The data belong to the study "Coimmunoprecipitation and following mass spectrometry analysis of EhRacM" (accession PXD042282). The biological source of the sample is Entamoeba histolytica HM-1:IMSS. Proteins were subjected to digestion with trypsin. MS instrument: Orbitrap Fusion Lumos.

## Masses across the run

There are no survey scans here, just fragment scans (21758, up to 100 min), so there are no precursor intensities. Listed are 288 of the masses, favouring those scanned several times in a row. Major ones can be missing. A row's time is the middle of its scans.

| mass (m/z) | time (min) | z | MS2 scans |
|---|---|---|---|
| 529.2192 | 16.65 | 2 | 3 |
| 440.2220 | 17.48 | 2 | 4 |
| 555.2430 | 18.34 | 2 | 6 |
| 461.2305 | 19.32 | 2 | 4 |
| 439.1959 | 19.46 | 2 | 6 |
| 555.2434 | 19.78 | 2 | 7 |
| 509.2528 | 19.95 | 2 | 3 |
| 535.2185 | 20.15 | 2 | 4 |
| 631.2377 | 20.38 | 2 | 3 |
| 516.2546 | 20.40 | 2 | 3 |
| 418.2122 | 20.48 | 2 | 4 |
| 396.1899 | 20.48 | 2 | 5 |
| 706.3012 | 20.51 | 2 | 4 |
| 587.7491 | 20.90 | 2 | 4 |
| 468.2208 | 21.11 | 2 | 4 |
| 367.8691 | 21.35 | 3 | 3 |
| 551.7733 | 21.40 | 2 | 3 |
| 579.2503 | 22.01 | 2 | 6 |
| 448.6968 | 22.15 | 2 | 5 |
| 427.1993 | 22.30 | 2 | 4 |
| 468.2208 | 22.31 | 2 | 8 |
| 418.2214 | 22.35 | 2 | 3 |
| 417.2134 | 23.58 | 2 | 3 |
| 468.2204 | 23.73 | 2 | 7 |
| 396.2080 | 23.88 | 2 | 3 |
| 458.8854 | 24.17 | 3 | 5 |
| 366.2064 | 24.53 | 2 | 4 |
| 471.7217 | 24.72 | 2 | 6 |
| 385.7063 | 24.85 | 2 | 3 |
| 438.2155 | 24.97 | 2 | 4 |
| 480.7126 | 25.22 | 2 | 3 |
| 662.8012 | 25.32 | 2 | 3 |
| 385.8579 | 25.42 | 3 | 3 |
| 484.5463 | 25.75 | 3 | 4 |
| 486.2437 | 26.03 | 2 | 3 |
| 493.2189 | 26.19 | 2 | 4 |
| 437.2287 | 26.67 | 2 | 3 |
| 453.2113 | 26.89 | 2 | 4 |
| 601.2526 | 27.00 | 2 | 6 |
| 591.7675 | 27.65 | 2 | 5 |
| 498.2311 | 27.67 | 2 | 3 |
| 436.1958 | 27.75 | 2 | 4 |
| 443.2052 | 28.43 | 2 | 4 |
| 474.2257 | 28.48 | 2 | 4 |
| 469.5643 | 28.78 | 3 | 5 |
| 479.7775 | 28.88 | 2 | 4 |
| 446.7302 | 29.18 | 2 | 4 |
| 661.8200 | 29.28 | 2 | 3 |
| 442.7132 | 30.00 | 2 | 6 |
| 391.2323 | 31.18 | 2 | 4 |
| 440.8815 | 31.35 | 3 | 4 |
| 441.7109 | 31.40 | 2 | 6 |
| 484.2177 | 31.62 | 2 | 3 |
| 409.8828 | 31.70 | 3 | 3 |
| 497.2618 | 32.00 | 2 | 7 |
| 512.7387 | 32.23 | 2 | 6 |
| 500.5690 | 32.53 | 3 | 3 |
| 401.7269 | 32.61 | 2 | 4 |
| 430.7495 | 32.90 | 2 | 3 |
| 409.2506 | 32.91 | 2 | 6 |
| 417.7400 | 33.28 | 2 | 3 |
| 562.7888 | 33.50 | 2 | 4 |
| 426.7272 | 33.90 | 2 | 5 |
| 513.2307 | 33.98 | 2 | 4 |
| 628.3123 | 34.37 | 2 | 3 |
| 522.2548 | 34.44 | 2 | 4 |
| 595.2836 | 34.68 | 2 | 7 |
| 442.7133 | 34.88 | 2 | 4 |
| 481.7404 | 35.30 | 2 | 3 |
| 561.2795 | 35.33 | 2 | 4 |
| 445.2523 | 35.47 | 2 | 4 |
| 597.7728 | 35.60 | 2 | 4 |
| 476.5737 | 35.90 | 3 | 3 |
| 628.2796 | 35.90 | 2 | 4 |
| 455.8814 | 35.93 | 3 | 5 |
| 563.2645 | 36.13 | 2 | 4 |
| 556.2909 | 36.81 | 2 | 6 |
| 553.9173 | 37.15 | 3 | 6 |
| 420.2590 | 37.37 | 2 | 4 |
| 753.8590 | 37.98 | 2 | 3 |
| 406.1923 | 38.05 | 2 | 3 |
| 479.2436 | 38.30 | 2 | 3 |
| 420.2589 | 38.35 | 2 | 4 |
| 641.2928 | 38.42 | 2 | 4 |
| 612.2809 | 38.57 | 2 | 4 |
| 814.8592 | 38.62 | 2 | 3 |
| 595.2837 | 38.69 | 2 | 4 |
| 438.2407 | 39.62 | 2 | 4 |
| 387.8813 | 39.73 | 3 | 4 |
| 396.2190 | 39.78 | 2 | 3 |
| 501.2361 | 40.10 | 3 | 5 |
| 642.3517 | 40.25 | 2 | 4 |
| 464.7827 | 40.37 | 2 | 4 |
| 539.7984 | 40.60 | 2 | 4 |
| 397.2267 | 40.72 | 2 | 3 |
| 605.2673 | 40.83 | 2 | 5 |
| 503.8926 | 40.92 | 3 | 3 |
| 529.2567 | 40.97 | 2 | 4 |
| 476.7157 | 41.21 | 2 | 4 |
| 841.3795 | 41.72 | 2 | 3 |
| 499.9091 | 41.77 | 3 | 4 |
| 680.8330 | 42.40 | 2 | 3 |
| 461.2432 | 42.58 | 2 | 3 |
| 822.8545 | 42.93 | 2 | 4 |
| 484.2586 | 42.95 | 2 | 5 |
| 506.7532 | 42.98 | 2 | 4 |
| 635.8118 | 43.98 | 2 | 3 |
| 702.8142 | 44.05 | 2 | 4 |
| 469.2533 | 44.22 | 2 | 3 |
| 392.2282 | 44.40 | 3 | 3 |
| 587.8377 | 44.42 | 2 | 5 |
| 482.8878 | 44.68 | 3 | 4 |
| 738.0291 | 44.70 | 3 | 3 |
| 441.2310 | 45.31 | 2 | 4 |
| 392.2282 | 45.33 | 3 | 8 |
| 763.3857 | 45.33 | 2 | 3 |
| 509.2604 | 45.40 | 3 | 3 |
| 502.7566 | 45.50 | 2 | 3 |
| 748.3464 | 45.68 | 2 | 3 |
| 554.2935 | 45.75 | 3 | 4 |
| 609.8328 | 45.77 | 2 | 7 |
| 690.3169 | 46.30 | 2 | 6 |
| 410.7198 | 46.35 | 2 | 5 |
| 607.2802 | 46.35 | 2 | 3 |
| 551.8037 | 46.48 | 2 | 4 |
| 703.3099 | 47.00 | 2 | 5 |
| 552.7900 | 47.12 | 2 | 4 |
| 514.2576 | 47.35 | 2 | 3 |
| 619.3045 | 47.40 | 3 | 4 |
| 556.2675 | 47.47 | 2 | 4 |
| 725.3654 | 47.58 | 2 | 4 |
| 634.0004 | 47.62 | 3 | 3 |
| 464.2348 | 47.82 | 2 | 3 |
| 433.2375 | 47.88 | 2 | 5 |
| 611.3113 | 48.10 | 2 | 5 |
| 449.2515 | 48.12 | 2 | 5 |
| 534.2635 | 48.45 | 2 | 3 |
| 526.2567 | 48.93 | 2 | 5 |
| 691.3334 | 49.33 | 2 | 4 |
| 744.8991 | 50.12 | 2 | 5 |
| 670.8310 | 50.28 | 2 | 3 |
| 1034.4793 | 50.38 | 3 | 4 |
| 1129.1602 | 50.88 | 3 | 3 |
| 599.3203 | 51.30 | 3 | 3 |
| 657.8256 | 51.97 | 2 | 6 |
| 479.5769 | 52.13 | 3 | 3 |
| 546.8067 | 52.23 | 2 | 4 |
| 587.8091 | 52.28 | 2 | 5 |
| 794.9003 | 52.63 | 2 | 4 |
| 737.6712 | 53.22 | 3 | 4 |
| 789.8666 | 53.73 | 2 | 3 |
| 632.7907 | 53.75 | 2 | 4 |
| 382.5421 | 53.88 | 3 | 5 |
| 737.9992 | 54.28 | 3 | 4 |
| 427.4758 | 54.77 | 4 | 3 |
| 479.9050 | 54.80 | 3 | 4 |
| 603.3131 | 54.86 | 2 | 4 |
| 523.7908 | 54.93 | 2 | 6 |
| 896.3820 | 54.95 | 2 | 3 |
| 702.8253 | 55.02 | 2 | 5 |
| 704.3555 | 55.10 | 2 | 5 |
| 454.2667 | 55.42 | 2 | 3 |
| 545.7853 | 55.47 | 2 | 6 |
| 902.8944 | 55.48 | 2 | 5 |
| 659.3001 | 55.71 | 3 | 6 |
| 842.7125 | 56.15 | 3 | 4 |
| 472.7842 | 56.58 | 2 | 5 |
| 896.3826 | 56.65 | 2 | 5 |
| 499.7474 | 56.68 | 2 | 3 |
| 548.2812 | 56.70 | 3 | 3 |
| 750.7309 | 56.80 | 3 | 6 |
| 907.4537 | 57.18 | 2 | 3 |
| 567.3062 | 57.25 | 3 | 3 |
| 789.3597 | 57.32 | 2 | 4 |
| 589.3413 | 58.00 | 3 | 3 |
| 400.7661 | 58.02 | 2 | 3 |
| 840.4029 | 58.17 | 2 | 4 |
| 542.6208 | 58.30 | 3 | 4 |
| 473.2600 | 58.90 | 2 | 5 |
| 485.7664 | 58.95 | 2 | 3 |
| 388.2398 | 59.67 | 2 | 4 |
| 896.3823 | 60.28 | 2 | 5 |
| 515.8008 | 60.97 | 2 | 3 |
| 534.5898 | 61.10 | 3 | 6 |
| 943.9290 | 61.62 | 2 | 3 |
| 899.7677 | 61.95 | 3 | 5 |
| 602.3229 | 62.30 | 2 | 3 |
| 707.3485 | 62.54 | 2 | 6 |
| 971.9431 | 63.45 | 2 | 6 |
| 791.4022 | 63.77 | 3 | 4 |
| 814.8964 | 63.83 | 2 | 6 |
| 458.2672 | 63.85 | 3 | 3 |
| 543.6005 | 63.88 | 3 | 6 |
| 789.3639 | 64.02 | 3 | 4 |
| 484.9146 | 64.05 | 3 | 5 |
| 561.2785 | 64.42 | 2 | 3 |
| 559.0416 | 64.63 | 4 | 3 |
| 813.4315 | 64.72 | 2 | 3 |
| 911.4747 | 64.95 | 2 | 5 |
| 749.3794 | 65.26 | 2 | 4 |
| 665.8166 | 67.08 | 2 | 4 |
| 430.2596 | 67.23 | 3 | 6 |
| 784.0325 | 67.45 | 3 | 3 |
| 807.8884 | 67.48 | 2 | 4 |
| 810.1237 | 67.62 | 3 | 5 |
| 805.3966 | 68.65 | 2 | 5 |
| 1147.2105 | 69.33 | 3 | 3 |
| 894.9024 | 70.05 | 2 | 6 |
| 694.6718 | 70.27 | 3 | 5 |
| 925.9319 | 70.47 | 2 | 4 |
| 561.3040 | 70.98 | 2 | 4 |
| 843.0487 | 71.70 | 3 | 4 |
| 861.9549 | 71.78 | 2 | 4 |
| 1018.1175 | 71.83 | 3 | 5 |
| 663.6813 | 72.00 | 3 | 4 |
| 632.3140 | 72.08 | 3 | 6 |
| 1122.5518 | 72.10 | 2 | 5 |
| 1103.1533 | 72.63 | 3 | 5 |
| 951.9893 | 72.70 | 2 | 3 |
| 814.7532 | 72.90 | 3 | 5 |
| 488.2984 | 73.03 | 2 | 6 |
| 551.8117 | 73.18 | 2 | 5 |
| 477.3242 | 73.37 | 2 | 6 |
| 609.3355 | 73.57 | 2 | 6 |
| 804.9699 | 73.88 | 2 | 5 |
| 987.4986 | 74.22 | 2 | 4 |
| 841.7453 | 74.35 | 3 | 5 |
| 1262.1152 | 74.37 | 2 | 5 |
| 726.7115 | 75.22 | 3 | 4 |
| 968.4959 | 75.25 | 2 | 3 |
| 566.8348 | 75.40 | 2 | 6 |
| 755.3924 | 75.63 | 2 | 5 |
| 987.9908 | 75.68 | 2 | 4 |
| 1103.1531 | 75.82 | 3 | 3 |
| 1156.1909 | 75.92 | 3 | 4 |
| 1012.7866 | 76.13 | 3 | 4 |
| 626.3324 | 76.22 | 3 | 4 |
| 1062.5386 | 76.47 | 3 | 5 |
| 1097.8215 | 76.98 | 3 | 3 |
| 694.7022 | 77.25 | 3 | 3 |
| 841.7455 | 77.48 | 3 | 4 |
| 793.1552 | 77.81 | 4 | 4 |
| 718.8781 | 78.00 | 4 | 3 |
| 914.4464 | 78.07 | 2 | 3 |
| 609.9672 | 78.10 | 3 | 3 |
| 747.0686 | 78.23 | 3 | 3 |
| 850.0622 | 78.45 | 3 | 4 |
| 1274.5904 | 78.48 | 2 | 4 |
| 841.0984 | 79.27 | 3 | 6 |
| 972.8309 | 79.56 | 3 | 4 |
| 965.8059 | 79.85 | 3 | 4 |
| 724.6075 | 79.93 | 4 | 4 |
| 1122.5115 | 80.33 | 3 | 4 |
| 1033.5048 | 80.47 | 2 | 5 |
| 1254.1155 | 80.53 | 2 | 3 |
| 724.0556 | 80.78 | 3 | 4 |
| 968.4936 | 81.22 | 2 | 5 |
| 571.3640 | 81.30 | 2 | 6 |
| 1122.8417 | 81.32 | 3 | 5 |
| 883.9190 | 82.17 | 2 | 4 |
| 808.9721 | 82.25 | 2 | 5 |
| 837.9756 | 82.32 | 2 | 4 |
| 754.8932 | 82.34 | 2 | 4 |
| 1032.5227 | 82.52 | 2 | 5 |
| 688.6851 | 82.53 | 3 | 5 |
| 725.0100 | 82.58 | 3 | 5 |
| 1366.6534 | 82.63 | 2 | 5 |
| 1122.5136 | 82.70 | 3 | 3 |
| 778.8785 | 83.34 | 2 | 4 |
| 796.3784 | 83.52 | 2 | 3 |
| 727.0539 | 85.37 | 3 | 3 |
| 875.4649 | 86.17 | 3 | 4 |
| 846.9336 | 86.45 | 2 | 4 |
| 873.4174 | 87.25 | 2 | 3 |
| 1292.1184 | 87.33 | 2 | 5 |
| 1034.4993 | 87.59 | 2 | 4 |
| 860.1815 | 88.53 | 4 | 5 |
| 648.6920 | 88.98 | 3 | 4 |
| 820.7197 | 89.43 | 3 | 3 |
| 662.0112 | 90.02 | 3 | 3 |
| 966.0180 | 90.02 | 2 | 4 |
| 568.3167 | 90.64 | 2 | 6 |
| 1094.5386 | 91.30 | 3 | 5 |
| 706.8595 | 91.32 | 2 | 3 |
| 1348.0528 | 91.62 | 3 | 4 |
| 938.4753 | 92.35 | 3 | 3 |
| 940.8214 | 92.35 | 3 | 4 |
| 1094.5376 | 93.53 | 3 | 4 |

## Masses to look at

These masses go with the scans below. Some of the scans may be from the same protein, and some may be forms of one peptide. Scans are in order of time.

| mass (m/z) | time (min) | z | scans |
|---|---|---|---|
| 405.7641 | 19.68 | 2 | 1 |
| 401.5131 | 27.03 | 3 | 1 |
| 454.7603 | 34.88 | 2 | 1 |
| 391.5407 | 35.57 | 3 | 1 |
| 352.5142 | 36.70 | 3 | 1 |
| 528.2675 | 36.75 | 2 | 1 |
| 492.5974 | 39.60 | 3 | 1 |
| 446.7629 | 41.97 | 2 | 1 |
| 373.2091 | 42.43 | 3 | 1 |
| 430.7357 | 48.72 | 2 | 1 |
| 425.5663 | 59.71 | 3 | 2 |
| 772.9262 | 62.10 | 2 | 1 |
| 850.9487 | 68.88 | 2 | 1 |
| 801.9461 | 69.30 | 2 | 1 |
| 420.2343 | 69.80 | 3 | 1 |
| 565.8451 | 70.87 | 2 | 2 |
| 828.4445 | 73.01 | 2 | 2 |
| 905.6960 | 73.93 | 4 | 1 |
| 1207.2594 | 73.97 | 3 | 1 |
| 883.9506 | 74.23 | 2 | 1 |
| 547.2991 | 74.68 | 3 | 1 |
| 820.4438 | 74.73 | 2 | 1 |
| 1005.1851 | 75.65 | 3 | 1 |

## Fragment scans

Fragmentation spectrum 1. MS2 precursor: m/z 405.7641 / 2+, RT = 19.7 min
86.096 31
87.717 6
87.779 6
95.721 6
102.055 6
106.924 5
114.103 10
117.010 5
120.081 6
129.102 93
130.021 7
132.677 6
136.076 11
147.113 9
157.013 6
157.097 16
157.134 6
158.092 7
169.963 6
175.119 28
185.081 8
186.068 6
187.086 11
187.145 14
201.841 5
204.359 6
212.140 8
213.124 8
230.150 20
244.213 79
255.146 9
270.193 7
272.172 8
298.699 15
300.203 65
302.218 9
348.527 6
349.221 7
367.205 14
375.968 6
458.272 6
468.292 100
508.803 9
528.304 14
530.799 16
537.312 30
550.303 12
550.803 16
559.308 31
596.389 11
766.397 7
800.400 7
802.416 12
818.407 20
Assigned peaks: 175.119 y1 | 272.172 y2 | 468.292 y4 | 596.389 y5 | 298.699 y5++ | 349.221 y6++ | 158.092 y1-NH3 | 255.146 y2-NH3 | 187.145 a2 | 86.096 Imm-L/I
Possible sequences:
  LTKPVPR: 0.90
From: NAD(FAD)-dependent dehydrogenase, putative (EHI_099700, C4M6H3)

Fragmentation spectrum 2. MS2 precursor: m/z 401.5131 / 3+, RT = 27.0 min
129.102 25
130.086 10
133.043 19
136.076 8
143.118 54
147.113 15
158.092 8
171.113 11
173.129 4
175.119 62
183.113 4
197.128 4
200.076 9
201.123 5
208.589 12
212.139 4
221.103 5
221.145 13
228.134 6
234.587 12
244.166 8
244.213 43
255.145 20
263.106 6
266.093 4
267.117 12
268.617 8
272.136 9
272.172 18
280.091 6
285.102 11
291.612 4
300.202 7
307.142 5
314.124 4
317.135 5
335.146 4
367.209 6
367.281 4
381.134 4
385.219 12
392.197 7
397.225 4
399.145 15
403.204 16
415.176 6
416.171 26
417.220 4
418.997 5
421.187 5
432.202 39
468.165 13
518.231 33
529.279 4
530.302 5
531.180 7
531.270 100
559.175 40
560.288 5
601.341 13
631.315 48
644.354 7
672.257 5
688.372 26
Assigned peaks: 175.119 y1 | 272.172 y2 | 432.202 y3 | 531.270 y4 | 644.354 y5 | 285.102 b2 | 399.145 b3 | 200.076 b3++ | 559.175 b4 | 280.091 b4++ | 672.257 b5 | 158.092 y1-NH3 | 255.145 y2-NH3 | 415.176 y3-NH3 | 221.103 b2-CH4SO | 335.146 b3-CH4SO | 381.134 b3-H2O | 531.180 a4 | 133.043 Imm-C(cam)
Possible sequences:
  HM[+15.9949]NC[+57.0215]IVC[+57.0215]PR: 0.99
From: NAD(FAD)-dependent dehydrogenase, putative (EHI_099700, C4M6H3)
Likely co-fragmented peptide: ISALQNR (2+, m/z 401.23): 201.123 b2 | 417.220 y3 | 530.302 y4 | 601.341 y5 | 688.372 y6

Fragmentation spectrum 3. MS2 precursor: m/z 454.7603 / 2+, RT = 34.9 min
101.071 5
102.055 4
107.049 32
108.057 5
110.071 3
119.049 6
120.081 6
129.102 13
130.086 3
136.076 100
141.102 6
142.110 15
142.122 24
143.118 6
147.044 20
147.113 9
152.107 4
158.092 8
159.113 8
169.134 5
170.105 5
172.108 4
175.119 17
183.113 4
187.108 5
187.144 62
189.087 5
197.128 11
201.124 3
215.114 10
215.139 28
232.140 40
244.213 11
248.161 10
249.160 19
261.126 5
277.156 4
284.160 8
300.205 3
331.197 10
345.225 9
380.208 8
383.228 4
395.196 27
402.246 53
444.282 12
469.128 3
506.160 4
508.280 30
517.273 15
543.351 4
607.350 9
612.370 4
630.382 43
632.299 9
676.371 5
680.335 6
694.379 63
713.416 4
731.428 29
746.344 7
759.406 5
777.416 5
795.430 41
Assigned peaks: 147.113 y1 | 248.161 y2 | 395.196 y3 | 508.280 y4 | 607.350 y5 | 694.379 y6 | 795.430 y7 | 215.139 b2 | 129.102 y1-H2O | 130.086 y1-NH3 | 331.197 y3-CH4SO | 444.282 y4-CH4SO | 543.351 y5-CH4SO | 630.382 y6-CH4SO | 676.371 y6-H2O | 731.428 y7-CH4SO | 777.416 y7-H2O | 197.128 b2-H2O | 284.160 b3-H2O | 383.228 b4-H2O | 187.144 a2
Possible sequences:
  ITSVIM[+15.9949]TK: 0.99
From: NAD(FAD)-dependent dehydrogenase, putative (EHI_099700, C4M6H3)

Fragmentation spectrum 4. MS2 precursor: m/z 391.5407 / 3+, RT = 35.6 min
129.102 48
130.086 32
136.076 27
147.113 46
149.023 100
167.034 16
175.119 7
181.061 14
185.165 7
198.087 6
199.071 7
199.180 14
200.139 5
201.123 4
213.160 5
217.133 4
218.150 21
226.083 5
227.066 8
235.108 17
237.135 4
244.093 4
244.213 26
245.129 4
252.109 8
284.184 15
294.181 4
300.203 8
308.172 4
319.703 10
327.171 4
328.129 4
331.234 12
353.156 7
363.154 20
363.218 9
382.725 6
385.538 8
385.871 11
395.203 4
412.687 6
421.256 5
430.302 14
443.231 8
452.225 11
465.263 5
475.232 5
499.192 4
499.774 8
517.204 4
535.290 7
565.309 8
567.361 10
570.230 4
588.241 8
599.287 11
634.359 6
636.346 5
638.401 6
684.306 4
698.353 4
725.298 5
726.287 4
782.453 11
Assigned peaks: 147.113 y1 | 218.150 y2 | 331.234 y3 | 430.302 y4 | 567.361 y5 | 284.184 y5++ | 638.401 y6 | 319.703 y6++ | 363.218 y7++ | 782.453 y8 | 465.263 y9++ | 244.093 b2 | 129.102 y1-H2O | 130.086 y1-NH3 | 200.139 y2-H2O | 201.123 y2-NH3 | 382.725 y8-H2O++ | 226.083 b2-H2O | 227.066 b2-NH3 | 517.204 b5-H2O | 588.241 b6-H2O | 725.298 b7-H2O | 726.287 b7-NH3 | 363.154 b7-H2O++ | 412.687 b8-H2O++ | 385.538 precursor-H2O+++ | 308.172 AHV internal | 353.156 GSAH internal | 395.203 SAHV internal | 421.256 AHVI internal | 385.871 precursor-H2O+++ iso1
Possible sequences:
  QDFGSAHVIAK: 0.99
From: NAD(FAD)-dependent dehydrogenase, putative (EHI_099700, C4M6H3)

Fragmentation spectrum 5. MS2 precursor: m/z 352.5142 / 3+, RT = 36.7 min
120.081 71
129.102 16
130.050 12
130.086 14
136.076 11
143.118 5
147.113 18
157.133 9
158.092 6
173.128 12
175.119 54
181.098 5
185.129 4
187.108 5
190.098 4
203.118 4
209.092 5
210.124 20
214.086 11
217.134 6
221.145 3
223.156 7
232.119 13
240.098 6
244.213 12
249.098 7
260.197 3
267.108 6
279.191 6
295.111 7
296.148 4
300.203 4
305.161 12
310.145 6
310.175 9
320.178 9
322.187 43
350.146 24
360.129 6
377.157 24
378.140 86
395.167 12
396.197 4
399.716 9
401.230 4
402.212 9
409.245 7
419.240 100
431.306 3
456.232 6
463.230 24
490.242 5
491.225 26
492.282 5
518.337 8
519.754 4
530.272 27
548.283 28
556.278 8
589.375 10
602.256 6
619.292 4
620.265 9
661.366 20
Assigned peaks: 175.119 y1 | 322.187 y2 | 419.240 y3 | 210.124 y3++ | 548.283 y4 | 661.366 y5 | 399.716 y6++ | 395.167 b3 | 158.092 y1-NH3 | 305.161 y2-NH3 | 401.230 y3-H2O | 402.212 y3-NH3 | 530.272 y4-H2O | 240.098 b2-H2O | 377.157 b3-H2O | 378.140 b3-NH3 | 490.242 b4-H2O | 491.225 b4-NH3 | 620.265 b5-NH3 | 310.145 b5-H2O++ | 249.098 EH-H2O internal | 267.108 EH internal | 120.081 Imm-F
Possible sequences:
  QEHIEPFR: 0.99
From: NAD(FAD)-dependent dehydrogenase, putative (EHI_099700, C4M6H3)

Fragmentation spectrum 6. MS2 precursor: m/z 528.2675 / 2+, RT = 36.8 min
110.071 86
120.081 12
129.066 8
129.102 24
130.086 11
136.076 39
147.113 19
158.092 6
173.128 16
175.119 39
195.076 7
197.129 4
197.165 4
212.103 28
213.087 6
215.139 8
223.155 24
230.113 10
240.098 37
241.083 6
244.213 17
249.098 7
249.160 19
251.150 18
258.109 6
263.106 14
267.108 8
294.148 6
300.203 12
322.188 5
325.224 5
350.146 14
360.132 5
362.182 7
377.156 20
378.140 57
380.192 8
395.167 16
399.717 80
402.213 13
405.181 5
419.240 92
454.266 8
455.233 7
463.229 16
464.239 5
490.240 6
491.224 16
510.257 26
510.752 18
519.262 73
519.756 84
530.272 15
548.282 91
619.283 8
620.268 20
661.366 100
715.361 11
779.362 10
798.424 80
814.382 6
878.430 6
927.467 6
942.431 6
Same neutral mass as scan 5, at another charge and at about the same time. Recurring here: scan 5's b3, y1, y2, y3, y4, y5 and y6++.
Assigned peaks: 175.119 y1 | 322.188 y2 | 419.240 y3 | 548.282 y4 | 661.366 y5 | 798.424 y6 | 399.717 y6++ | 927.467 y7 | 464.239 y7++ | 258.109 b2 | 395.167 b3 | 158.092 y1-NH3 | 402.213 y3-NH3 | 530.272 y4-H2O | 455.233 y7-H2O++ | 240.098 b2-H2O | 241.083 b2-NH3 | 377.156 b3-H2O | 378.140 b3-NH3 | 490.240 b4-H2O | 491.224 b4-NH3 | 619.283 b5-H2O | 620.268 b5-NH3 | 230.113 a2 | 519.262 precursor-H2O++ | 519.756 precursor-NH3++ | 223.155 HI-CO internal | 249.098 EH-H2O internal | 251.150 HI internal | 267.108 EH internal | 362.182 EHI-H2O internal | 380.192 EHI internal | 110.071 Imm-H | 120.081 Imm-F
Possible sequences:
  QEHIEPFR: 0.99
From: NAD(FAD)-dependent dehydrogenase, putative (EHI_099700, C4M6H3)

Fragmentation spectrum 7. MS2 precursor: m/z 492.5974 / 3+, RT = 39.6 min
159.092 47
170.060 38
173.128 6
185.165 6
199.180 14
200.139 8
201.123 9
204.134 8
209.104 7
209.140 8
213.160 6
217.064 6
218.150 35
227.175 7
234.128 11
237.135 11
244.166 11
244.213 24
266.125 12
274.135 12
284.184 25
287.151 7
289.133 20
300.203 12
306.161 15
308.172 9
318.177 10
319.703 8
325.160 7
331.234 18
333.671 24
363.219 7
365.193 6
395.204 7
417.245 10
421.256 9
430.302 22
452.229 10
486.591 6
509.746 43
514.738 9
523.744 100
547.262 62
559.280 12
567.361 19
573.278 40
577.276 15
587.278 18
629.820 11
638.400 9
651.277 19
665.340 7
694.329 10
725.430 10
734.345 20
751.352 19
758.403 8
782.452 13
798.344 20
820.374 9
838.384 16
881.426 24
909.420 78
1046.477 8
Against scan 4, the neutral mass is about 303.17 Da heavier. Shared peaks include that scan's y3, y4, y5, y5++, y6, y6++, y7++ and y8. Moved by the same mass: scan 4's b2 to 547.262 (b4 here).
Assigned peaks: 218.150 y2 | 331.234 y3 | 430.302 y4 | 567.361 y5 | 284.184 y5++ | 638.400 y6 | 319.703 y6++ | 725.430 y7 | 363.219 y7++ | 782.452 y8 | 547.262 b4 | 274.135 b4++ | 694.329 b5 | 751.352 b6 | 838.384 b7 | 909.420 b8 | 1046.477 b9 | 523.744 b9++ | 573.278 b10++ | 629.820 b11++ | 665.340 b12++ | 200.139 y2-H2O | 201.123 y2-NH3 | 287.151 b2-NH3 | 820.374 b7-H2O | 514.738 b9-H2O++ | 881.426 a8 | 486.591 precursor-H2O+++ | 185.165 VI-CO internal | 209.104 AH internal | 209.140 HV-CO internal | 213.160 VI internal | 237.135 HV internal | 308.172 AHV internal | 395.204 SAHV internal | 421.256 AHVI internal
Possible sequences:
  FRQDFGSAHVIAK: 0.99
From: NAD(FAD)-dependent dehydrogenase, putative (EHI_099700, C4M6H3)

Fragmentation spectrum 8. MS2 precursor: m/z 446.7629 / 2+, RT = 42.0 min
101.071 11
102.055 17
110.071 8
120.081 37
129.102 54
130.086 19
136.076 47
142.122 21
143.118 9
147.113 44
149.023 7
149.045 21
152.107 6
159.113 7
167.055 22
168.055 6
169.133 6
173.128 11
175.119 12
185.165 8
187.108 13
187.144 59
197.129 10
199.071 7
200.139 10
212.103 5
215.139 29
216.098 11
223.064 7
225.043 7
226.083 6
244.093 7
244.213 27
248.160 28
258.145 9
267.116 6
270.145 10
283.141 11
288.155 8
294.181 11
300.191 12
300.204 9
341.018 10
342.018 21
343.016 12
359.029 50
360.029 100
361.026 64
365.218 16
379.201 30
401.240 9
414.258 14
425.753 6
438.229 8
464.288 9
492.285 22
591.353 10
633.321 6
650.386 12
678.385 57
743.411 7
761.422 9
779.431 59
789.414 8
Compared with scan 3, this peptide measures about 15.99 Da lighter. The peaks in common include scan 3's b2, y1 and y2. Moved by the same mass: scan 3's y3 to 379.201, y4 to 492.285, y5 to 591.353, y6 to 678.385, y7 to 779.431.
Assigned peaks: 147.113 y1 | 248.160 y2 | 379.201 y3 | 492.285 y4 | 591.353 y5 | 678.385 y6 | 779.431 y7 | 215.139 b2 | 401.240 b4 | 129.102 y1-H2O | 130.086 y1-NH3 | 761.422 y7-H2O | 197.129 b2-H2O | 187.144 a2 | 270.145 TSV-H2O internal | 288.155 TSV internal | 300.191 SVI internal
Possible sequences:
  ITSVIMTK: 0.99
From: NAD(FAD)-dependent dehydrogenase, putative (EHI_099700, C4M6H3)

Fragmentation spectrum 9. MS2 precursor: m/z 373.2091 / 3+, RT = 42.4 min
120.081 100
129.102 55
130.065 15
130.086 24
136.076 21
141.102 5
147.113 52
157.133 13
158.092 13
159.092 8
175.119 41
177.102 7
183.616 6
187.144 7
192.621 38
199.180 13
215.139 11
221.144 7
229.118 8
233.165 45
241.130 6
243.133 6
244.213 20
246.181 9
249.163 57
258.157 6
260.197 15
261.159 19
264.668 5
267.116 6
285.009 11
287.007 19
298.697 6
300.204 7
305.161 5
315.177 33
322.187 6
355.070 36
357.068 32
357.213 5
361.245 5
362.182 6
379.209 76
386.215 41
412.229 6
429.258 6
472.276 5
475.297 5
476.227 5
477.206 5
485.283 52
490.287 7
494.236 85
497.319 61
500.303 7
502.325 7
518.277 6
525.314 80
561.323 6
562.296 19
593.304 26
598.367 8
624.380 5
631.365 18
Assigned peaks: 175.119 y1 | 322.187 y2 | 379.209 y3 | 494.236 y4 | 593.304 y5 | 258.157 b2 | 315.177 b3 | 158.092 b3++ | 412.229 b4 | 525.314 b5 | 624.380 b6 | 305.161 y2-NH3 | 362.182 y3-NH3 | 476.227 y4-H2O | 477.206 y4-NH3 | 241.130 b2-NH3 | 497.319 a5 | 120.081 Imm-F
Possible sequences:
  TRGPIVDGFR: 0.99
From: NAD(FAD)-dependent dehydrogenase, putative (EHI_099700, C4M6H3)

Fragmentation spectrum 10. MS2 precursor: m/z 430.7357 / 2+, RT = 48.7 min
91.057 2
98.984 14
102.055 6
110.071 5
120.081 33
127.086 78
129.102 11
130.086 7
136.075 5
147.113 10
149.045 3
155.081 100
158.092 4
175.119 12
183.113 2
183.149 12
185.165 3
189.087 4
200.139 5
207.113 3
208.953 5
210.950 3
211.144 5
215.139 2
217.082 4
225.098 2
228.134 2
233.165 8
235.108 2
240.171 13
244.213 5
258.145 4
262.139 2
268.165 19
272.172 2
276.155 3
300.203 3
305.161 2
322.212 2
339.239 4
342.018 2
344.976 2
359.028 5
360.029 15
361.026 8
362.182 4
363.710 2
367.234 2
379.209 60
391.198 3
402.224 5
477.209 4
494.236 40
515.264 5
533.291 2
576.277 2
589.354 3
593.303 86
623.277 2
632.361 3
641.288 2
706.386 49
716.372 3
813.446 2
Compared with scan 9, this peptide measures about 257.15 Da lighter. The peaks in common include scan 9's y1, y3, y4 and y5. Shifted by that mass: scan 9's b4 to 155.081 (b2 here), b5 to 268.165 (b3 here), b6 to 367.234 (b4 here).
Assigned peaks: 175.119 y1 | 379.209 y3 | 494.236 y4 | 593.303 y5 | 706.386 y6 | 402.224 y7++ | 155.081 b2 | 268.165 b3 | 367.234 b4 | 158.092 y1-NH3 | 305.161 y2-NH3 | 362.182 y3-NH3 | 477.209 y4-NH3 | 576.277 y5-NH3 | 127.086 a2 | 240.171 a3 | 339.239 a4 | 183.149 PI-CO internal | 211.144 PI internal | 120.081 Imm-F
Possible sequences:
  GPIVDGFR: 0.99
From: NAD(FAD)-dependent dehydrogenase, putative (EHI_099700, C4M6H3)

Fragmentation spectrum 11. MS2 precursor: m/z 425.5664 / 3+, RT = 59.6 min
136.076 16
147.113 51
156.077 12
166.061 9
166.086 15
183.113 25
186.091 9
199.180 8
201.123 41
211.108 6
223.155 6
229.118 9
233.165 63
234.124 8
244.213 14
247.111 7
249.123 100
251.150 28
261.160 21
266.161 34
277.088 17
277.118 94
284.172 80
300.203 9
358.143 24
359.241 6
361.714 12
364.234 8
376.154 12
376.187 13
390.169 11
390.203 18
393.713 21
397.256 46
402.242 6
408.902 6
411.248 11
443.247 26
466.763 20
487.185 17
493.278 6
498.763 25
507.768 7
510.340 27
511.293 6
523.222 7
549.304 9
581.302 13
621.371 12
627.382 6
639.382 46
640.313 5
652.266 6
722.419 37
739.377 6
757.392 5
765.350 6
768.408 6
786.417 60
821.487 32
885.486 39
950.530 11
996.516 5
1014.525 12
Assigned peaks: 147.113 y1 | 284.172 y2 | 397.256 y3 | 510.340 y4 | 639.382 y5 | 786.417 y6 | 393.713 y6++ | 885.486 y7 | 443.247 y7++ | 1014.525 y8 | 507.768 y8++ | 581.302 y9++ | 261.160 b2 | 390.203 b3 | 765.350 b6 | 266.161 y2-H2O | 621.371 y5-H2O | 722.419 y6-CH4SO | 768.408 y6-H2O | 361.714 y6-CH4SO++ | 821.487 y7-CH4SO | 411.248 y7-CH4SO++ | 950.530 y8-CH4SO | 996.516 y8-H2O | 498.763 y8-H2O++ | 549.304 y9-CH4SO++ | 233.165 a2 | 201.123 EV-CO internal | 211.108 EV-H2O internal | 223.155 IH-CO internal | 229.118 EV internal | 247.111 VM[+15.9949] internal | 249.123 FE-CO internal | 251.150 IH internal | 277.088 M[+15.9949]E internal | 277.118 FE internal | 358.143 EVM[+15.9949]-H2O internal | 364.234 IIH internal | 376.154 EVM[+15.9949] internal | 376.187 FEV internal | 390.169 M[+15.9949]EI internal | 493.278 EIIH internal | 523.222 FEVM[+15.9949] internal
Possible sequences:
  IFEVM[+15.9949]EIIHK: 0.99
From: NAD(FAD)-dependent dehydrogenase, putative (EHI_099700, C4M6H3)

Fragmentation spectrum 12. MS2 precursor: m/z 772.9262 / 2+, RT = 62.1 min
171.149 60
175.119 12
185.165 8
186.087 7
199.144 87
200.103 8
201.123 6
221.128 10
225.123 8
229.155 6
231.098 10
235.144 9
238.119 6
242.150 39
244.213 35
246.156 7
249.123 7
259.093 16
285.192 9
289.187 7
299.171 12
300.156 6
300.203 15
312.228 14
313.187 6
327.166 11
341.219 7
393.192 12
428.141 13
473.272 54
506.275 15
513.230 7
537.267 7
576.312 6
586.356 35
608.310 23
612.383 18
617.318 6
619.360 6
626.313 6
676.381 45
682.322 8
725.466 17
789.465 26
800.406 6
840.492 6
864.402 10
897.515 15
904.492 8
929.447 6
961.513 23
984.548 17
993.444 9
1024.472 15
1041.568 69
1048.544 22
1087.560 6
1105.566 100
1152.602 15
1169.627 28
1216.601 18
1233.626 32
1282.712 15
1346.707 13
Assigned peaks: 175.119 y1 | 246.156 y2 | 393.192 y3 | 506.275 y4 | 619.360 y5 | 676.381 y6 | 789.465 y7 | 904.492 y8 | 961.513 y9 | 1048.544 y10 | 1105.566 y11 | 1233.626 y12 | 617.318 y12++ | 1346.707 y13 | 199.144 b2 | 312.228 b3 | 612.383 y6-CH4SO | 725.466 y7-CH4SO | 840.492 y8-CH4SO | 897.515 y9-CH4SO | 984.548 y10-CH4SO | 1041.568 y11-CH4SO | 1087.560 y11-H2O | 1169.627 y12-CH4SO | 1216.601 y12-NH3 | 608.310 y12-H2O++ | 1282.712 y13-CH4SO | 171.149 a2 | 186.087 QG internal | 242.150 IQ internal | 299.171 IQG internal | 341.219 VIQ internal
Possible sequences:
  VVIQGSGDIGLIM[+15.9949]AR: 0.99
From: NAD(FAD)-dependent dehydrogenase, putative (EHI_099700, C4M6H3)
Likely co-fragmented peptide: AAGIQLEGWANAM[+15.9949]AK (2+, m/z 773.89): 200.103 b3 | 313.187 b4 | 864.402 y8 | 993.444 y9

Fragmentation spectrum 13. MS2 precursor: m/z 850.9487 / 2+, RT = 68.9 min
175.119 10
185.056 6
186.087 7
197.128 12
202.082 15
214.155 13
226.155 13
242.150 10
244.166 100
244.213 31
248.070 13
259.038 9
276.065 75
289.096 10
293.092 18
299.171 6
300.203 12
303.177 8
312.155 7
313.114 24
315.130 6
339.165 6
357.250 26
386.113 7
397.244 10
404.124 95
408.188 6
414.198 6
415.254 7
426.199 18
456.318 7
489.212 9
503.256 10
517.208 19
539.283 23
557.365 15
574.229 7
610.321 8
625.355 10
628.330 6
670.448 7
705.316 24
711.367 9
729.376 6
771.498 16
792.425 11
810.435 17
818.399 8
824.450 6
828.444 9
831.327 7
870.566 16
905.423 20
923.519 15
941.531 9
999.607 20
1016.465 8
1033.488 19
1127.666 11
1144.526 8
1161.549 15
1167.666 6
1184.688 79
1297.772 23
Assigned peaks: 244.166 y2 | 357.250 y3 | 456.318 y4 | 557.365 y5 | 670.448 y6 | 771.498 y7 | 870.566 y8 | 999.607 y9 | 1127.666 y10 | 1184.688 y11 | 1297.772 y12 | 276.065 b2 | 404.124 b3 | 517.208 b4 | 574.229 b5 | 831.327 b7 | 1144.526 b10 | 226.155 y2-H2O | 1167.666 y11-NH3 | 386.113 b3-H2O | 248.070 a2 | 489.212 a4 | 186.087 GQ internal | 214.155 QI-CO internal | 242.150 QI internal | 289.096 C[+57.0215]Q internal | 299.171 QIG internal | 315.130 GQE internal | 414.198 GQEV internal | 415.254 VTLT internal
Possible sequences:
  DC[+57.0215]QIGQEVTLTVIPK: 0.99
From: NAD(FAD)-dependent dehydrogenase, putative (EHI_099700, C4M6H3)

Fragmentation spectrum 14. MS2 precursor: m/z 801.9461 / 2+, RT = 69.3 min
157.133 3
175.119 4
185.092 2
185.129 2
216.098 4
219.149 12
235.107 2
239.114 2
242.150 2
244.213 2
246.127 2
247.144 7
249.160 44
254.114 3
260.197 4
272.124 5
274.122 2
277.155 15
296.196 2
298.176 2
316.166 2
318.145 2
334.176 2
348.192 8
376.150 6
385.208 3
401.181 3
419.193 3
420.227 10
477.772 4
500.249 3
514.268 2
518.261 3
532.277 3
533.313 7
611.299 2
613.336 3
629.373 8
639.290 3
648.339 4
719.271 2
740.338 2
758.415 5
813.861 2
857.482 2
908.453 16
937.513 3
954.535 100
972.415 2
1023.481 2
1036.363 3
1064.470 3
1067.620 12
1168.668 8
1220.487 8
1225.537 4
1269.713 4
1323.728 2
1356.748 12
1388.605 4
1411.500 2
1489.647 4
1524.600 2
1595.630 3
Assigned peaks: 175.119 y1 | 629.373 y6 | 758.415 y7 | 857.482 y8 | 954.535 y9 | 477.772 y9++ | 1067.620 y10 | 1168.668 y11 | 1269.713 y12 | 1356.748 y13 | 247.144 b2 | 334.176 b3 | 937.513 y9-NH3 | 316.166 b3-H2O | 518.261 b5-H2O | 219.149 a2 | 235.107 FS internal
Possible sequences:
  VFSTTLPVEGGNLIR: 0.99
From: NAD(FAD)-dependent dehydrogenase, putative (EHI_099700, C4M6H3)
Likely co-fragmented peptide: YIALGMEHTYSDDPYDIC[+57.0215]LK (3+, m/z 802.03): 260.197 y2 | 277.155 b2 | 348.192 b3 | 420.227 y3 | 533.313 y4 | 648.339 y5 | 908.453 y7 | 1023.481 y8 | 1225.537 y10 | 1388.605 y11 | 1489.647 y12

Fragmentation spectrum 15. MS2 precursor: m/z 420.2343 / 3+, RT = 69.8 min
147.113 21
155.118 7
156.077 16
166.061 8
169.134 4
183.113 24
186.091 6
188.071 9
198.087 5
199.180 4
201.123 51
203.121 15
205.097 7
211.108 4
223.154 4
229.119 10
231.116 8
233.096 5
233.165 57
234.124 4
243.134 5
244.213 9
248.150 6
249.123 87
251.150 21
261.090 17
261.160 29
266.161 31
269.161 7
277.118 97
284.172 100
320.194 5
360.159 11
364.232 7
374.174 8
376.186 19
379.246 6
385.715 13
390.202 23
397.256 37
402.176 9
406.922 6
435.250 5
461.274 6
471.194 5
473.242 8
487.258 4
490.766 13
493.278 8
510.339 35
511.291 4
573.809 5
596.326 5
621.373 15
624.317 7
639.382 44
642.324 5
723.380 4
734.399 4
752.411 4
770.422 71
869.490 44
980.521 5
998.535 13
Against scan 11, the neutral mass is about 16.00 Da lighter. Shared peaks include scan 11's b2, b3, y1, y2, y3, y4 and y5. Moved by the same mass, divided by the ion's charge: scan 11's y6 to 770.422, y6++ to 385.715, y7 to 869.490, y7++ to 435.250, y8 to 998.535.
Assigned peaks: 147.113 y1 | 284.172 y2 | 397.256 y3 | 510.339 y4 | 639.382 y5 | 320.194 y5++ | 770.422 y6 | 385.715 y6++ | 869.490 y7 | 435.250 y7++ | 998.535 y8 | 261.160 b2 | 390.202 b3 | 266.161 y2-H2O | 379.246 y3-H2O | 621.373 y5-H2O | 752.411 y6-H2O | 980.521 y8-H2O | 490.766 y8-H2O++ | 233.165 a2 | 201.123 EV-CO internal | 203.121 VM-CO internal | 211.108 EV-H2O internal | 223.154 IH-CO internal | 229.119 EV internal | 231.116 VM internal | 233.096 ME-CO internal | 243.134 EI internal | 249.123 FE-CO internal | 251.150 IH internal | 261.090 ME internal | 277.118 FE internal | 360.159 EVM internal | 364.232 IIH internal | 374.174 MEI internal | 376.186 FEV internal | 473.242 VMEI internal | 487.258 MEII internal | 493.278 EIIH internal
Possible sequences:
  IFEVMEIIHK: 0.99
From: NAD(FAD)-dependent dehydrogenase, putative (EHI_099700, C4M6H3)

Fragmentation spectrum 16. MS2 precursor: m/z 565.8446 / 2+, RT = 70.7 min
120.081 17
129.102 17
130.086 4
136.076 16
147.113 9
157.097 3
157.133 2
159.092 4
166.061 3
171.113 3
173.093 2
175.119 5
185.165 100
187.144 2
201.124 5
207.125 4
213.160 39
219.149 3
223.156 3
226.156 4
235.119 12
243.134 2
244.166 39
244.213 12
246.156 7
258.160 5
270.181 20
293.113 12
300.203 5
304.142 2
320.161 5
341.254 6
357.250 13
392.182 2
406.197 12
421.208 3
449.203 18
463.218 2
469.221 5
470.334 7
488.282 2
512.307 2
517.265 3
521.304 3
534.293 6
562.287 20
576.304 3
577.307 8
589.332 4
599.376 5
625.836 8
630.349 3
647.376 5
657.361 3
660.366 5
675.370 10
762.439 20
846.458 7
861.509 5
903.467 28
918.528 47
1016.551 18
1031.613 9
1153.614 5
Assigned peaks: 147.113 y1 | 244.166 y2 | 357.250 y3 | 470.334 y4 | 599.376 y5 | 762.439 y6 | 861.509 y7 | 918.528 y8 | 1031.613 y9 | 213.160 b2 | 270.181 b3 | 129.102 y1-H2O | 130.086 y1-NH3 | 226.156 y2-H2O | 185.165 a2 | 157.097 GV internal | 171.113 LG internal | 243.134 EI internal | 293.113 YE internal | 320.161 GVY internal | 392.182 VYE internal | 406.197 YEI internal | 449.203 GVYE internal | 136.076 Imm-Y
Possible sequences:
  VLGVYEILPK: 0.99
From: NAD(FAD)-dependent dehydrogenase, putative (EHI_099700, C4M6H3)

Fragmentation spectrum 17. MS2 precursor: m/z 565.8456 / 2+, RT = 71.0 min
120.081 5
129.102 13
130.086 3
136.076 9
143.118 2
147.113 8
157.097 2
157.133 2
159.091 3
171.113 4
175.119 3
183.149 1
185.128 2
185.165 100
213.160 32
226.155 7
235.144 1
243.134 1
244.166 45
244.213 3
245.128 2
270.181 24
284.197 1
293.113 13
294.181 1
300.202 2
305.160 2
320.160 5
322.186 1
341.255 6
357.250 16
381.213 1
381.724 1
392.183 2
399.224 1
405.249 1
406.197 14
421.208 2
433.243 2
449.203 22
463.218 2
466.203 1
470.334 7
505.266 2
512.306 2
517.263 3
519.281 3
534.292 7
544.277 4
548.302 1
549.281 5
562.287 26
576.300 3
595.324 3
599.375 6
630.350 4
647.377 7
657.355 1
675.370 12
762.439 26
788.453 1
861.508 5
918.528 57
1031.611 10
Same precursor as scan 16 and at about the same time. Shared peaks include that scan's y2, y3, y4, y5, y6, y7, y8 and y9.
Assigned peaks: 147.113 y1 | 244.166 y2 | 357.250 y3 | 470.334 y4 | 599.375 y5 | 762.439 y6 | 381.724 y6++ | 861.508 y7 | 918.528 y8 | 1031.611 y9 | 213.160 b2 | 270.181 b3 | 129.102 y1-H2O | 130.086 y1-NH3 | 226.155 y2-H2O | 185.165 a2 | 143.118 LG-CO internal | 157.097 GV internal | 171.113 LG internal | 243.134 EI internal | 293.113 YE internal | 320.160 GVY internal | 392.183 VYE internal | 406.197 YEI internal | 433.243 LGVY internal | 449.203 GVYE internal | 505.266 VYEI internal | 519.281 YEIL internal | 136.076 Imm-Y
Possible sequences:
  VLGVYEILPK: 0.99
From: NAD(FAD)-dependent dehydrogenase, putative (EHI_099700, C4M6H3)

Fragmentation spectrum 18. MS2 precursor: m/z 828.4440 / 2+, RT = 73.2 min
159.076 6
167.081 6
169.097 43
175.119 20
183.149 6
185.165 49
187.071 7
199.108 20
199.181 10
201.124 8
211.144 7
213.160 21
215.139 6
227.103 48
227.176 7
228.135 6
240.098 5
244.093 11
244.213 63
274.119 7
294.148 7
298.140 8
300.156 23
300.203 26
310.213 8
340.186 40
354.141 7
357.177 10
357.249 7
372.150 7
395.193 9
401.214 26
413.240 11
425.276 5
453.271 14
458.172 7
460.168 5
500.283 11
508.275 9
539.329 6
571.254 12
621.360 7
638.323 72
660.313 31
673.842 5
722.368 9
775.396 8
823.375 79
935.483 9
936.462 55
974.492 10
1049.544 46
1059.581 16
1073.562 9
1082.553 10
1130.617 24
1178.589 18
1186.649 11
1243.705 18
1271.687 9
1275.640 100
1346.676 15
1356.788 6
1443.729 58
Assigned peaks: 175.119 y1 | 401.214 y3 | 500.283 y4 | 660.313 y5 | 823.375 y6 | 936.462 y7 | 1049.544 y8 | 1178.589 y9 | 1275.640 y10 | 638.323 y10++ | 1346.676 y11 | 673.842 y11++ | 1443.729 y12 | 722.368 y12++ | 213.160 b2 | 310.213 b3 | 185.165 a2 | 169.097 PA internal | 183.149 IP-CO internal | 199.108 PE-CO internal | 199.181 LL-CO internal | 211.144 IP internal | 227.103 PE internal | 227.176 LL internal | 298.140 APE internal | 340.186 PEL internal | 395.193 PAPE internal | 453.271 PELL internal | 508.275 PAPEL internal | 621.360 PAPELL internal
Possible sequences:
  VIPAPELLYC[+57.0215]VPER: 0.99
From: NAD(FAD)-dependent dehydrogenase, putative (EHI_099700, C4M6H3)

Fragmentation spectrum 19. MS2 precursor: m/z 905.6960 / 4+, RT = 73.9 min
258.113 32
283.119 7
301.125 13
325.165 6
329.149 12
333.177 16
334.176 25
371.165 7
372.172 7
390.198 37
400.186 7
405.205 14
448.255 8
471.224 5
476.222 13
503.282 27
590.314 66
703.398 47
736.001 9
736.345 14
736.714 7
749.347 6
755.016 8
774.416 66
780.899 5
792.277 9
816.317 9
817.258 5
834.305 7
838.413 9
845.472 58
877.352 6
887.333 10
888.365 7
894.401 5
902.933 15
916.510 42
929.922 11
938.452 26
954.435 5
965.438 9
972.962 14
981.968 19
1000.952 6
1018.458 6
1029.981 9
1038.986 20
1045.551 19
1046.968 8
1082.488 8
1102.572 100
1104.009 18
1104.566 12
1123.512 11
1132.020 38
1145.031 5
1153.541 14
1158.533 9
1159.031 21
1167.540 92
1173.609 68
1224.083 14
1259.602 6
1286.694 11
Assigned peaks: 333.177 y3 | 390.198 y4 | 503.282 y5 | 590.314 y6 | 703.398 y7 | 845.472 y9 | 916.510 y10 | 1045.551 y11 | 1102.572 y12 | 1173.609 y13 | 1286.694 y14 | 334.176 b3 | 780.899 b15++ | 838.413 b16++ | 902.933 b17++ | 938.452 b18++ | 981.968 b19++ | 1038.986 b20++ | 1132.020 b22++ | 755.016 b22+++ | 1167.540 b23++ | 1224.083 b24++ | 1259.602 b25++ | 1029.981 b20-H2O++ | 1123.512 b22-NH3++ | 1158.533 b23-H2O++ | 1159.031 b23-NH3++ | 371.165 AGNQ internal
Possible sequences:
  GIYAAGNQLHVHDLADEASNEGAIAGEAAALSLGGEK: 0.99
From: NAD(FAD)-dependent dehydrogenase, putative (EHI_099700, C4M6H3)

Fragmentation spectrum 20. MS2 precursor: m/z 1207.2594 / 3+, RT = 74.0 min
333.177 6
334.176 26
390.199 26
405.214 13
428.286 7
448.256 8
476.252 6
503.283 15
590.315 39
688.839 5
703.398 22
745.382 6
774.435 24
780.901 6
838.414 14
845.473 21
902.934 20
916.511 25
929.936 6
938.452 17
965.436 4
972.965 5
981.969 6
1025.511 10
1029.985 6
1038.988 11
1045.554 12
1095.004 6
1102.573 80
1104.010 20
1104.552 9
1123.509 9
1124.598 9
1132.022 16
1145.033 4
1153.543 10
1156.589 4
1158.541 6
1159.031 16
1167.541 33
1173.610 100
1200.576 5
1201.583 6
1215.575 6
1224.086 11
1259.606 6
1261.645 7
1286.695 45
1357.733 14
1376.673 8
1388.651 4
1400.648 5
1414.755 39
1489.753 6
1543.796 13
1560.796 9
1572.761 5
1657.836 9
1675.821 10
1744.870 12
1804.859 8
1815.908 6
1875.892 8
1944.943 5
The same neutral mass as scan 19, at another charge and at about the same time. Recurring here: scan 19's y6, y7, y9, y10, y11, y12, y13 and y14.
Assigned peaks: 333.177 y3 | 390.199 y4 | 503.283 y5 | 590.315 y6 | 703.398 y7 | 774.435 y8 | 845.473 y9 | 916.511 y10 | 1045.554 y11 | 1102.573 y12 | 1173.610 y13 | 1286.695 y14 | 1357.733 y15 | 1414.755 y16 | 1543.796 y17 | 1657.836 y18 | 1744.870 y19 | 1815.908 y20 | 1944.943 y21 | 1572.761 y32++ | 334.176 b3 | 405.214 b4 | 476.252 b5 | 1025.511 b10 | 1261.645 b12 | 1376.673 b13 | 688.839 b13++ | 1489.753 b14 | 745.382 b14++ | 1560.796 b15 | 780.901 b15++ | 1675.821 b16 | 838.414 b16++ | 1804.859 b17 | 902.934 b17++ | 1875.892 b18 | 938.452 b18++ | 981.969 b19++ | 1038.988 b20++ | 1132.022 b22++ | 1167.541 b23++ | 1224.086 b24++ | 1259.606 b25++ | 1156.589 y13-NH3 | 929.936 b18-NH3++ | 1029.985 b20-H2O++ | 1095.004 b21-NH3++ | 1123.509 b22-NH3++ | 1158.541 b23-H2O++ | 1159.031 b23-NH3++ | 1215.575 b24-NH3++ | 448.256 a5 | 1201.583 precursor-NH3+++
Possible sequences:
  GIYAAGNQLHVHDLADEASNEGAIAGEAAALSLGGEK: 0.99
From: NAD(FAD)-dependent dehydrogenase, putative (EHI_099700, C4M6H3)

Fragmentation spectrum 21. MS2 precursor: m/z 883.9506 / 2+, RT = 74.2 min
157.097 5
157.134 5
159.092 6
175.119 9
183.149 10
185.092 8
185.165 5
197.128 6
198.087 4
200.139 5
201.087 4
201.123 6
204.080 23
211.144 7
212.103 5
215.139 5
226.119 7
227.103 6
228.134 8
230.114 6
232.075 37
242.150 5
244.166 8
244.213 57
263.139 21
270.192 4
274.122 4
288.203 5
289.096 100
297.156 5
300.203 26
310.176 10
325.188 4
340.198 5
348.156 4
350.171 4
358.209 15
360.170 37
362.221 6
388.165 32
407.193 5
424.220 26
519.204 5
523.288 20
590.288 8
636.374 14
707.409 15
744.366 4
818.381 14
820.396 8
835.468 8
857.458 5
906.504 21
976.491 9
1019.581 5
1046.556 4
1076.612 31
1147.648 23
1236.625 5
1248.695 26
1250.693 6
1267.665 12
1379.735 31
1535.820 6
Assigned peaks: 310.176 y2 | 424.220 y3 | 523.288 y4 | 636.374 y5 | 707.409 y6 | 835.468 y7 | 906.504 y8 | 1019.581 y9 | 1076.612 y10 | 1147.648 y11 | 1248.695 y12 | 1379.735 y13 | 1535.820 y15 | 232.075 b2 | 289.096 b3 | 388.165 b4 | 519.204 b5 | 407.193 y3-NH3 | 204.080 a2 | 360.170 a4 | 157.097 GV internal | 212.103 TAG-H2O internal | 228.134 AGV internal | 230.114 TAG internal | 242.150 AGL internal
Possible sequences:
  C[+57.0215]AGVMTAGLAQALVNYK: 0.99
From: NAD(FAD)-dependent dehydrogenase, putative (EHI_099700, C4M6H3)

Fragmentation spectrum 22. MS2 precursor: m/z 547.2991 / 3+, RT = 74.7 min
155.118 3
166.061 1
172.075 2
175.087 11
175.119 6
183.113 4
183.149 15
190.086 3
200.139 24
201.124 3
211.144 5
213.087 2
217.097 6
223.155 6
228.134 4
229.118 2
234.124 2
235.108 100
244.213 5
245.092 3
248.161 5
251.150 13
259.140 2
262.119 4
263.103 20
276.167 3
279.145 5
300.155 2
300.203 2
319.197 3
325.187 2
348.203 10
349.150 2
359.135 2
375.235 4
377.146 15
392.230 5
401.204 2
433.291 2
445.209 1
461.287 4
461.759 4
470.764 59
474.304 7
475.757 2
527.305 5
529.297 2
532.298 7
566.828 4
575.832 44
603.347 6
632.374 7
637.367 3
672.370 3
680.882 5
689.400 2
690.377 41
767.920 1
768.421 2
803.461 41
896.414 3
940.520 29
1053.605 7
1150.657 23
Assigned peaks: 175.119 y1 | 276.167 y2 | 375.235 y3 | 474.304 y4 | 603.347 y5 | 690.377 y6 | 803.461 y7 | 940.520 y8 | 470.764 y8++ | 1053.605 y9 | 527.305 y9++ | 1150.657 y10 | 575.832 y10++ | 632.374 y11++ | 689.400 y12++ | 263.103 b2 | 377.146 b3 | 475.757 b8++ | 259.140 y2-NH3 | 672.370 y6-H2O | 461.759 y8-H2O++ | 566.828 y10-H2O++ | 680.882 y12-NH3++ | 245.092 b2-H2O | 359.135 b3-H2O | 235.108 a2 | 349.150 a3 | 183.113 LS-H2O internal | 183.149 IP-CO internal | 200.139 NI-CO internal | 201.124 LS internal | 211.144 IP internal | 223.155 IH-CO internal | 228.134 NI internal | 229.118 EV internal | 234.124 FN-CO internal | 251.150 IH internal | 262.119 FN internal | 325.187 NIP internal | 348.203 PIH internal | 461.287 IPIH internal
Possible sequences:
  DFNIPIHLSEVVTR: 0.99
From: NAD(FAD)-dependent dehydrogenase, putative (EHI_099700, C4M6H3)

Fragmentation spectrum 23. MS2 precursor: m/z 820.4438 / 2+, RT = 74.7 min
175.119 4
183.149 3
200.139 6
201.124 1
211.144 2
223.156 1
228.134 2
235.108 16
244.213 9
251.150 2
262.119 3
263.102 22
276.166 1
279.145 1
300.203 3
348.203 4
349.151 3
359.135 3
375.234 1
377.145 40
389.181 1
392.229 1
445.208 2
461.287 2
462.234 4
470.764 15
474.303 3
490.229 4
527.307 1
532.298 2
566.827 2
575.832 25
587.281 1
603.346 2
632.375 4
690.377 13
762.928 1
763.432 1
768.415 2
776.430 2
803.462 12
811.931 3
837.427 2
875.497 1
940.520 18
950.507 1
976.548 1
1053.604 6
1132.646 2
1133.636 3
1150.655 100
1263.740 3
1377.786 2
The same neutral mass as scan 22, at another charge and at about the same time. Shared peaks include that scan's y7, y8, y8++, y9, y9++, y10, y10++ and y11++.
Assigned peaks: 175.119 y1 | 276.166 y2 | 375.234 y3 | 474.303 y4 | 603.346 y5 | 690.377 y6 | 803.462 y7 | 940.520 y8 | 470.764 y8++ | 1053.604 y9 | 527.307 y9++ | 1150.655 y10 | 575.832 y10++ | 1263.740 y11 | 632.375 y11++ | 1377.786 y12 | 762.928 y13++ | 263.102 b2 | 377.145 b3 | 490.229 b4 | 587.281 b5 | 837.427 b7 | 950.507 b8 | 1132.646 y10-H2O | 1133.636 y10-NH3 | 566.827 y10-H2O++ | 359.135 b3-H2O | 235.108 a2 | 349.151 a3 | 462.234 a4 | 811.931 precursor-NH3++ | 183.149 IP-CO internal | 200.139 NI-CO internal | 201.124 LS internal | 211.144 IP internal | 223.156 IH-CO internal | 228.134 NI internal | 251.150 IH internal | 262.119 FN internal | 348.203 PIH internal | 461.287 IPIH internal | 763.432 y13++ iso1
Possible sequences:
  DFNIPIHLSEVVTR: 0.99
From: NAD(FAD)-dependent dehydrogenase, putative (EHI_099700, C4M6H3)

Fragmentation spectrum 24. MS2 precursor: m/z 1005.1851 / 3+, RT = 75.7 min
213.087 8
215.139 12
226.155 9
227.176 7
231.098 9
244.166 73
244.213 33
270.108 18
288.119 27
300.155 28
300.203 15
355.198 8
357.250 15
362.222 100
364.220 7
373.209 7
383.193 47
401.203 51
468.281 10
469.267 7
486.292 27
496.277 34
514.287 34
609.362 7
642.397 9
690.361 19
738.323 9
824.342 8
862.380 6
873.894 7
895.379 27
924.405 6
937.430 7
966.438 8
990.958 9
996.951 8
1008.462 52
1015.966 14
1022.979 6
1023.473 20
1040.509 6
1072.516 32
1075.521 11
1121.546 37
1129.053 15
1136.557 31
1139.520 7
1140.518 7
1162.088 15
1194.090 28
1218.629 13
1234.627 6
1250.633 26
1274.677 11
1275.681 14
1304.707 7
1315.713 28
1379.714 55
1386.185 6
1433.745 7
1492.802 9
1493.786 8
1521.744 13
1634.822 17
Assigned peaks: 244.166 y2 | 357.250 y3 | 642.397 y5 | 468.281 y8++ | 1379.714 y12 | 690.361 y12++ | 1492.802 y13 | 1194.090 y21++ | 1250.633 y22++ | 300.155 b3 | 401.203 b4 | 514.287 b5 | 1521.744 b14 | 1634.822 b15 | 226.155 y2-H2O | 1315.713 y12-CH4SO | 1162.088 y21-CH4SO++ | 1218.629 y22-CH4SO++ | 383.193 b4-H2O | 496.277 b5-H2O | 609.362 b6-H2O | 373.209 a4 | 486.292 a5 | 270.108 GET-H2O internal | 288.119 GET internal
Possible sequences:
  IGETIIGEEEIEHAIPAEM[+15.9949]GHVWVIPK: 0.90
From: NAD(FAD)-dependent dehydrogenase, putative (EHI_099700, C4M6H3)

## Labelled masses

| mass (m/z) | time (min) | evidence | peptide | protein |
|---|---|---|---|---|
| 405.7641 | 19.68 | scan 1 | LTKPVPR | NAD(FAD)-dependent dehydrogenase, putative (C4M6H3) |
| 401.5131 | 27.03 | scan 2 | HM[+15.9949]NC[+57.0215]IVC[+57.0215]PR | NAD(FAD)-dependent dehydrogenase, putative (C4M6H3) |
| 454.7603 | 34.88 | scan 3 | ITSVIM[+15.9949]TK | NAD(FAD)-dependent dehydrogenase, putative (C4M6H3) |
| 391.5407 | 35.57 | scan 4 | QDFGSAHVIAK | NAD(FAD)-dependent dehydrogenase, putative (C4M6H3) |
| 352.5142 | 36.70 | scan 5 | QEHIEPFR | NAD(FAD)-dependent dehydrogenase, putative (C4M6H3) |
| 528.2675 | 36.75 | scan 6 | QEHIEPFR | NAD(FAD)-dependent dehydrogenase, putative (C4M6H3) |
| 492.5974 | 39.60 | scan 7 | FRQDFGSAHVIAK | NAD(FAD)-dependent dehydrogenase, putative (C4M6H3) |
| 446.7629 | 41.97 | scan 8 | ITSVIMTK | NAD(FAD)-dependent dehydrogenase, putative (C4M6H3) |
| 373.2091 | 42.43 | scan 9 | TRGPIVDGFR | NAD(FAD)-dependent dehydrogenase, putative (C4M6H3) |
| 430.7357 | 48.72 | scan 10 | GPIVDGFR | NAD(FAD)-dependent dehydrogenase, putative (C4M6H3) |
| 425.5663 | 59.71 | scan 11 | IFEVM[+15.9949]EIIHK | NAD(FAD)-dependent dehydrogenase, putative (C4M6H3) |
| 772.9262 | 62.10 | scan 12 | VVIQGSGDIGLIM[+15.9949]AR | NAD(FAD)-dependent dehydrogenase, putative (C4M6H3) |
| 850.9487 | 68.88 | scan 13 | DC[+57.0215]QIGQEVTLTVIPK | NAD(FAD)-dependent dehydrogenase, putative (C4M6H3) |
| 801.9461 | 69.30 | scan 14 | VFSTTLPVEGGNLIR | NAD(FAD)-dependent dehydrogenase, putative (C4M6H3) |
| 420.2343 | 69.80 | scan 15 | IFEVMEIIHK | NAD(FAD)-dependent dehydrogenase, putative (C4M6H3) |
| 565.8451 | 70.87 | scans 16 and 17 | VLGVYEILPK | NAD(FAD)-dependent dehydrogenase, putative (C4M6H3) |
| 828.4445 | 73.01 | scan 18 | VIPAPELLYC[+57.0215]VPER | NAD(FAD)-dependent dehydrogenase, putative (C4M6H3) |
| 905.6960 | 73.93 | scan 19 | GIYAAGNQLHVHDLADEASNEGAIAGEAAALSLGGEK | NAD(FAD)-dependent dehydrogenase, putative (C4M6H3) |
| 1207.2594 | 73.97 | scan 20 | GIYAAGNQLHVHDLADEASNEGAIAGEAAALSLGGEK | NAD(FAD)-dependent dehydrogenase, putative (C4M6H3) |
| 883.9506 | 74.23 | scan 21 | C[+57.0215]AGVMTAGLAQALVNYK | NAD(FAD)-dependent dehydrogenase, putative (C4M6H3) |
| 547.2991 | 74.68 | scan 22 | DFNIPIHLSEVVTR | NAD(FAD)-dependent dehydrogenase, putative (C4M6H3) |
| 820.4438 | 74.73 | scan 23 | DFNIPIHLSEVVTR | NAD(FAD)-dependent dehydrogenase, putative (C4M6H3) |
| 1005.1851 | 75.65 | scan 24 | IGETIIGEEEIEHAIPAEM[+15.9949]GHVWVIPK | NAD(FAD)-dependent dehydrogenase, putative (C4M6H3) |

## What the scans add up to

- Scans 1, 2, 3, 4, 5, 6, 7, 8, 9, 10, 11, 12, 13, 14, 15, 16, 17, 18, 19, 20, 21, 22, 23 and 24: 18 peptides of NAD(FAD)-dependent dehydrogenase, putative (EHI_099700, C4M6H3). These scans cover residues 651-667, 675-689, 698-707, 721-734, 741-748, 795-804, 809-845, 850-863, 877-931, 947-955, 987-1009, 1014-1020 and 1023-1032 of its 1066 residues.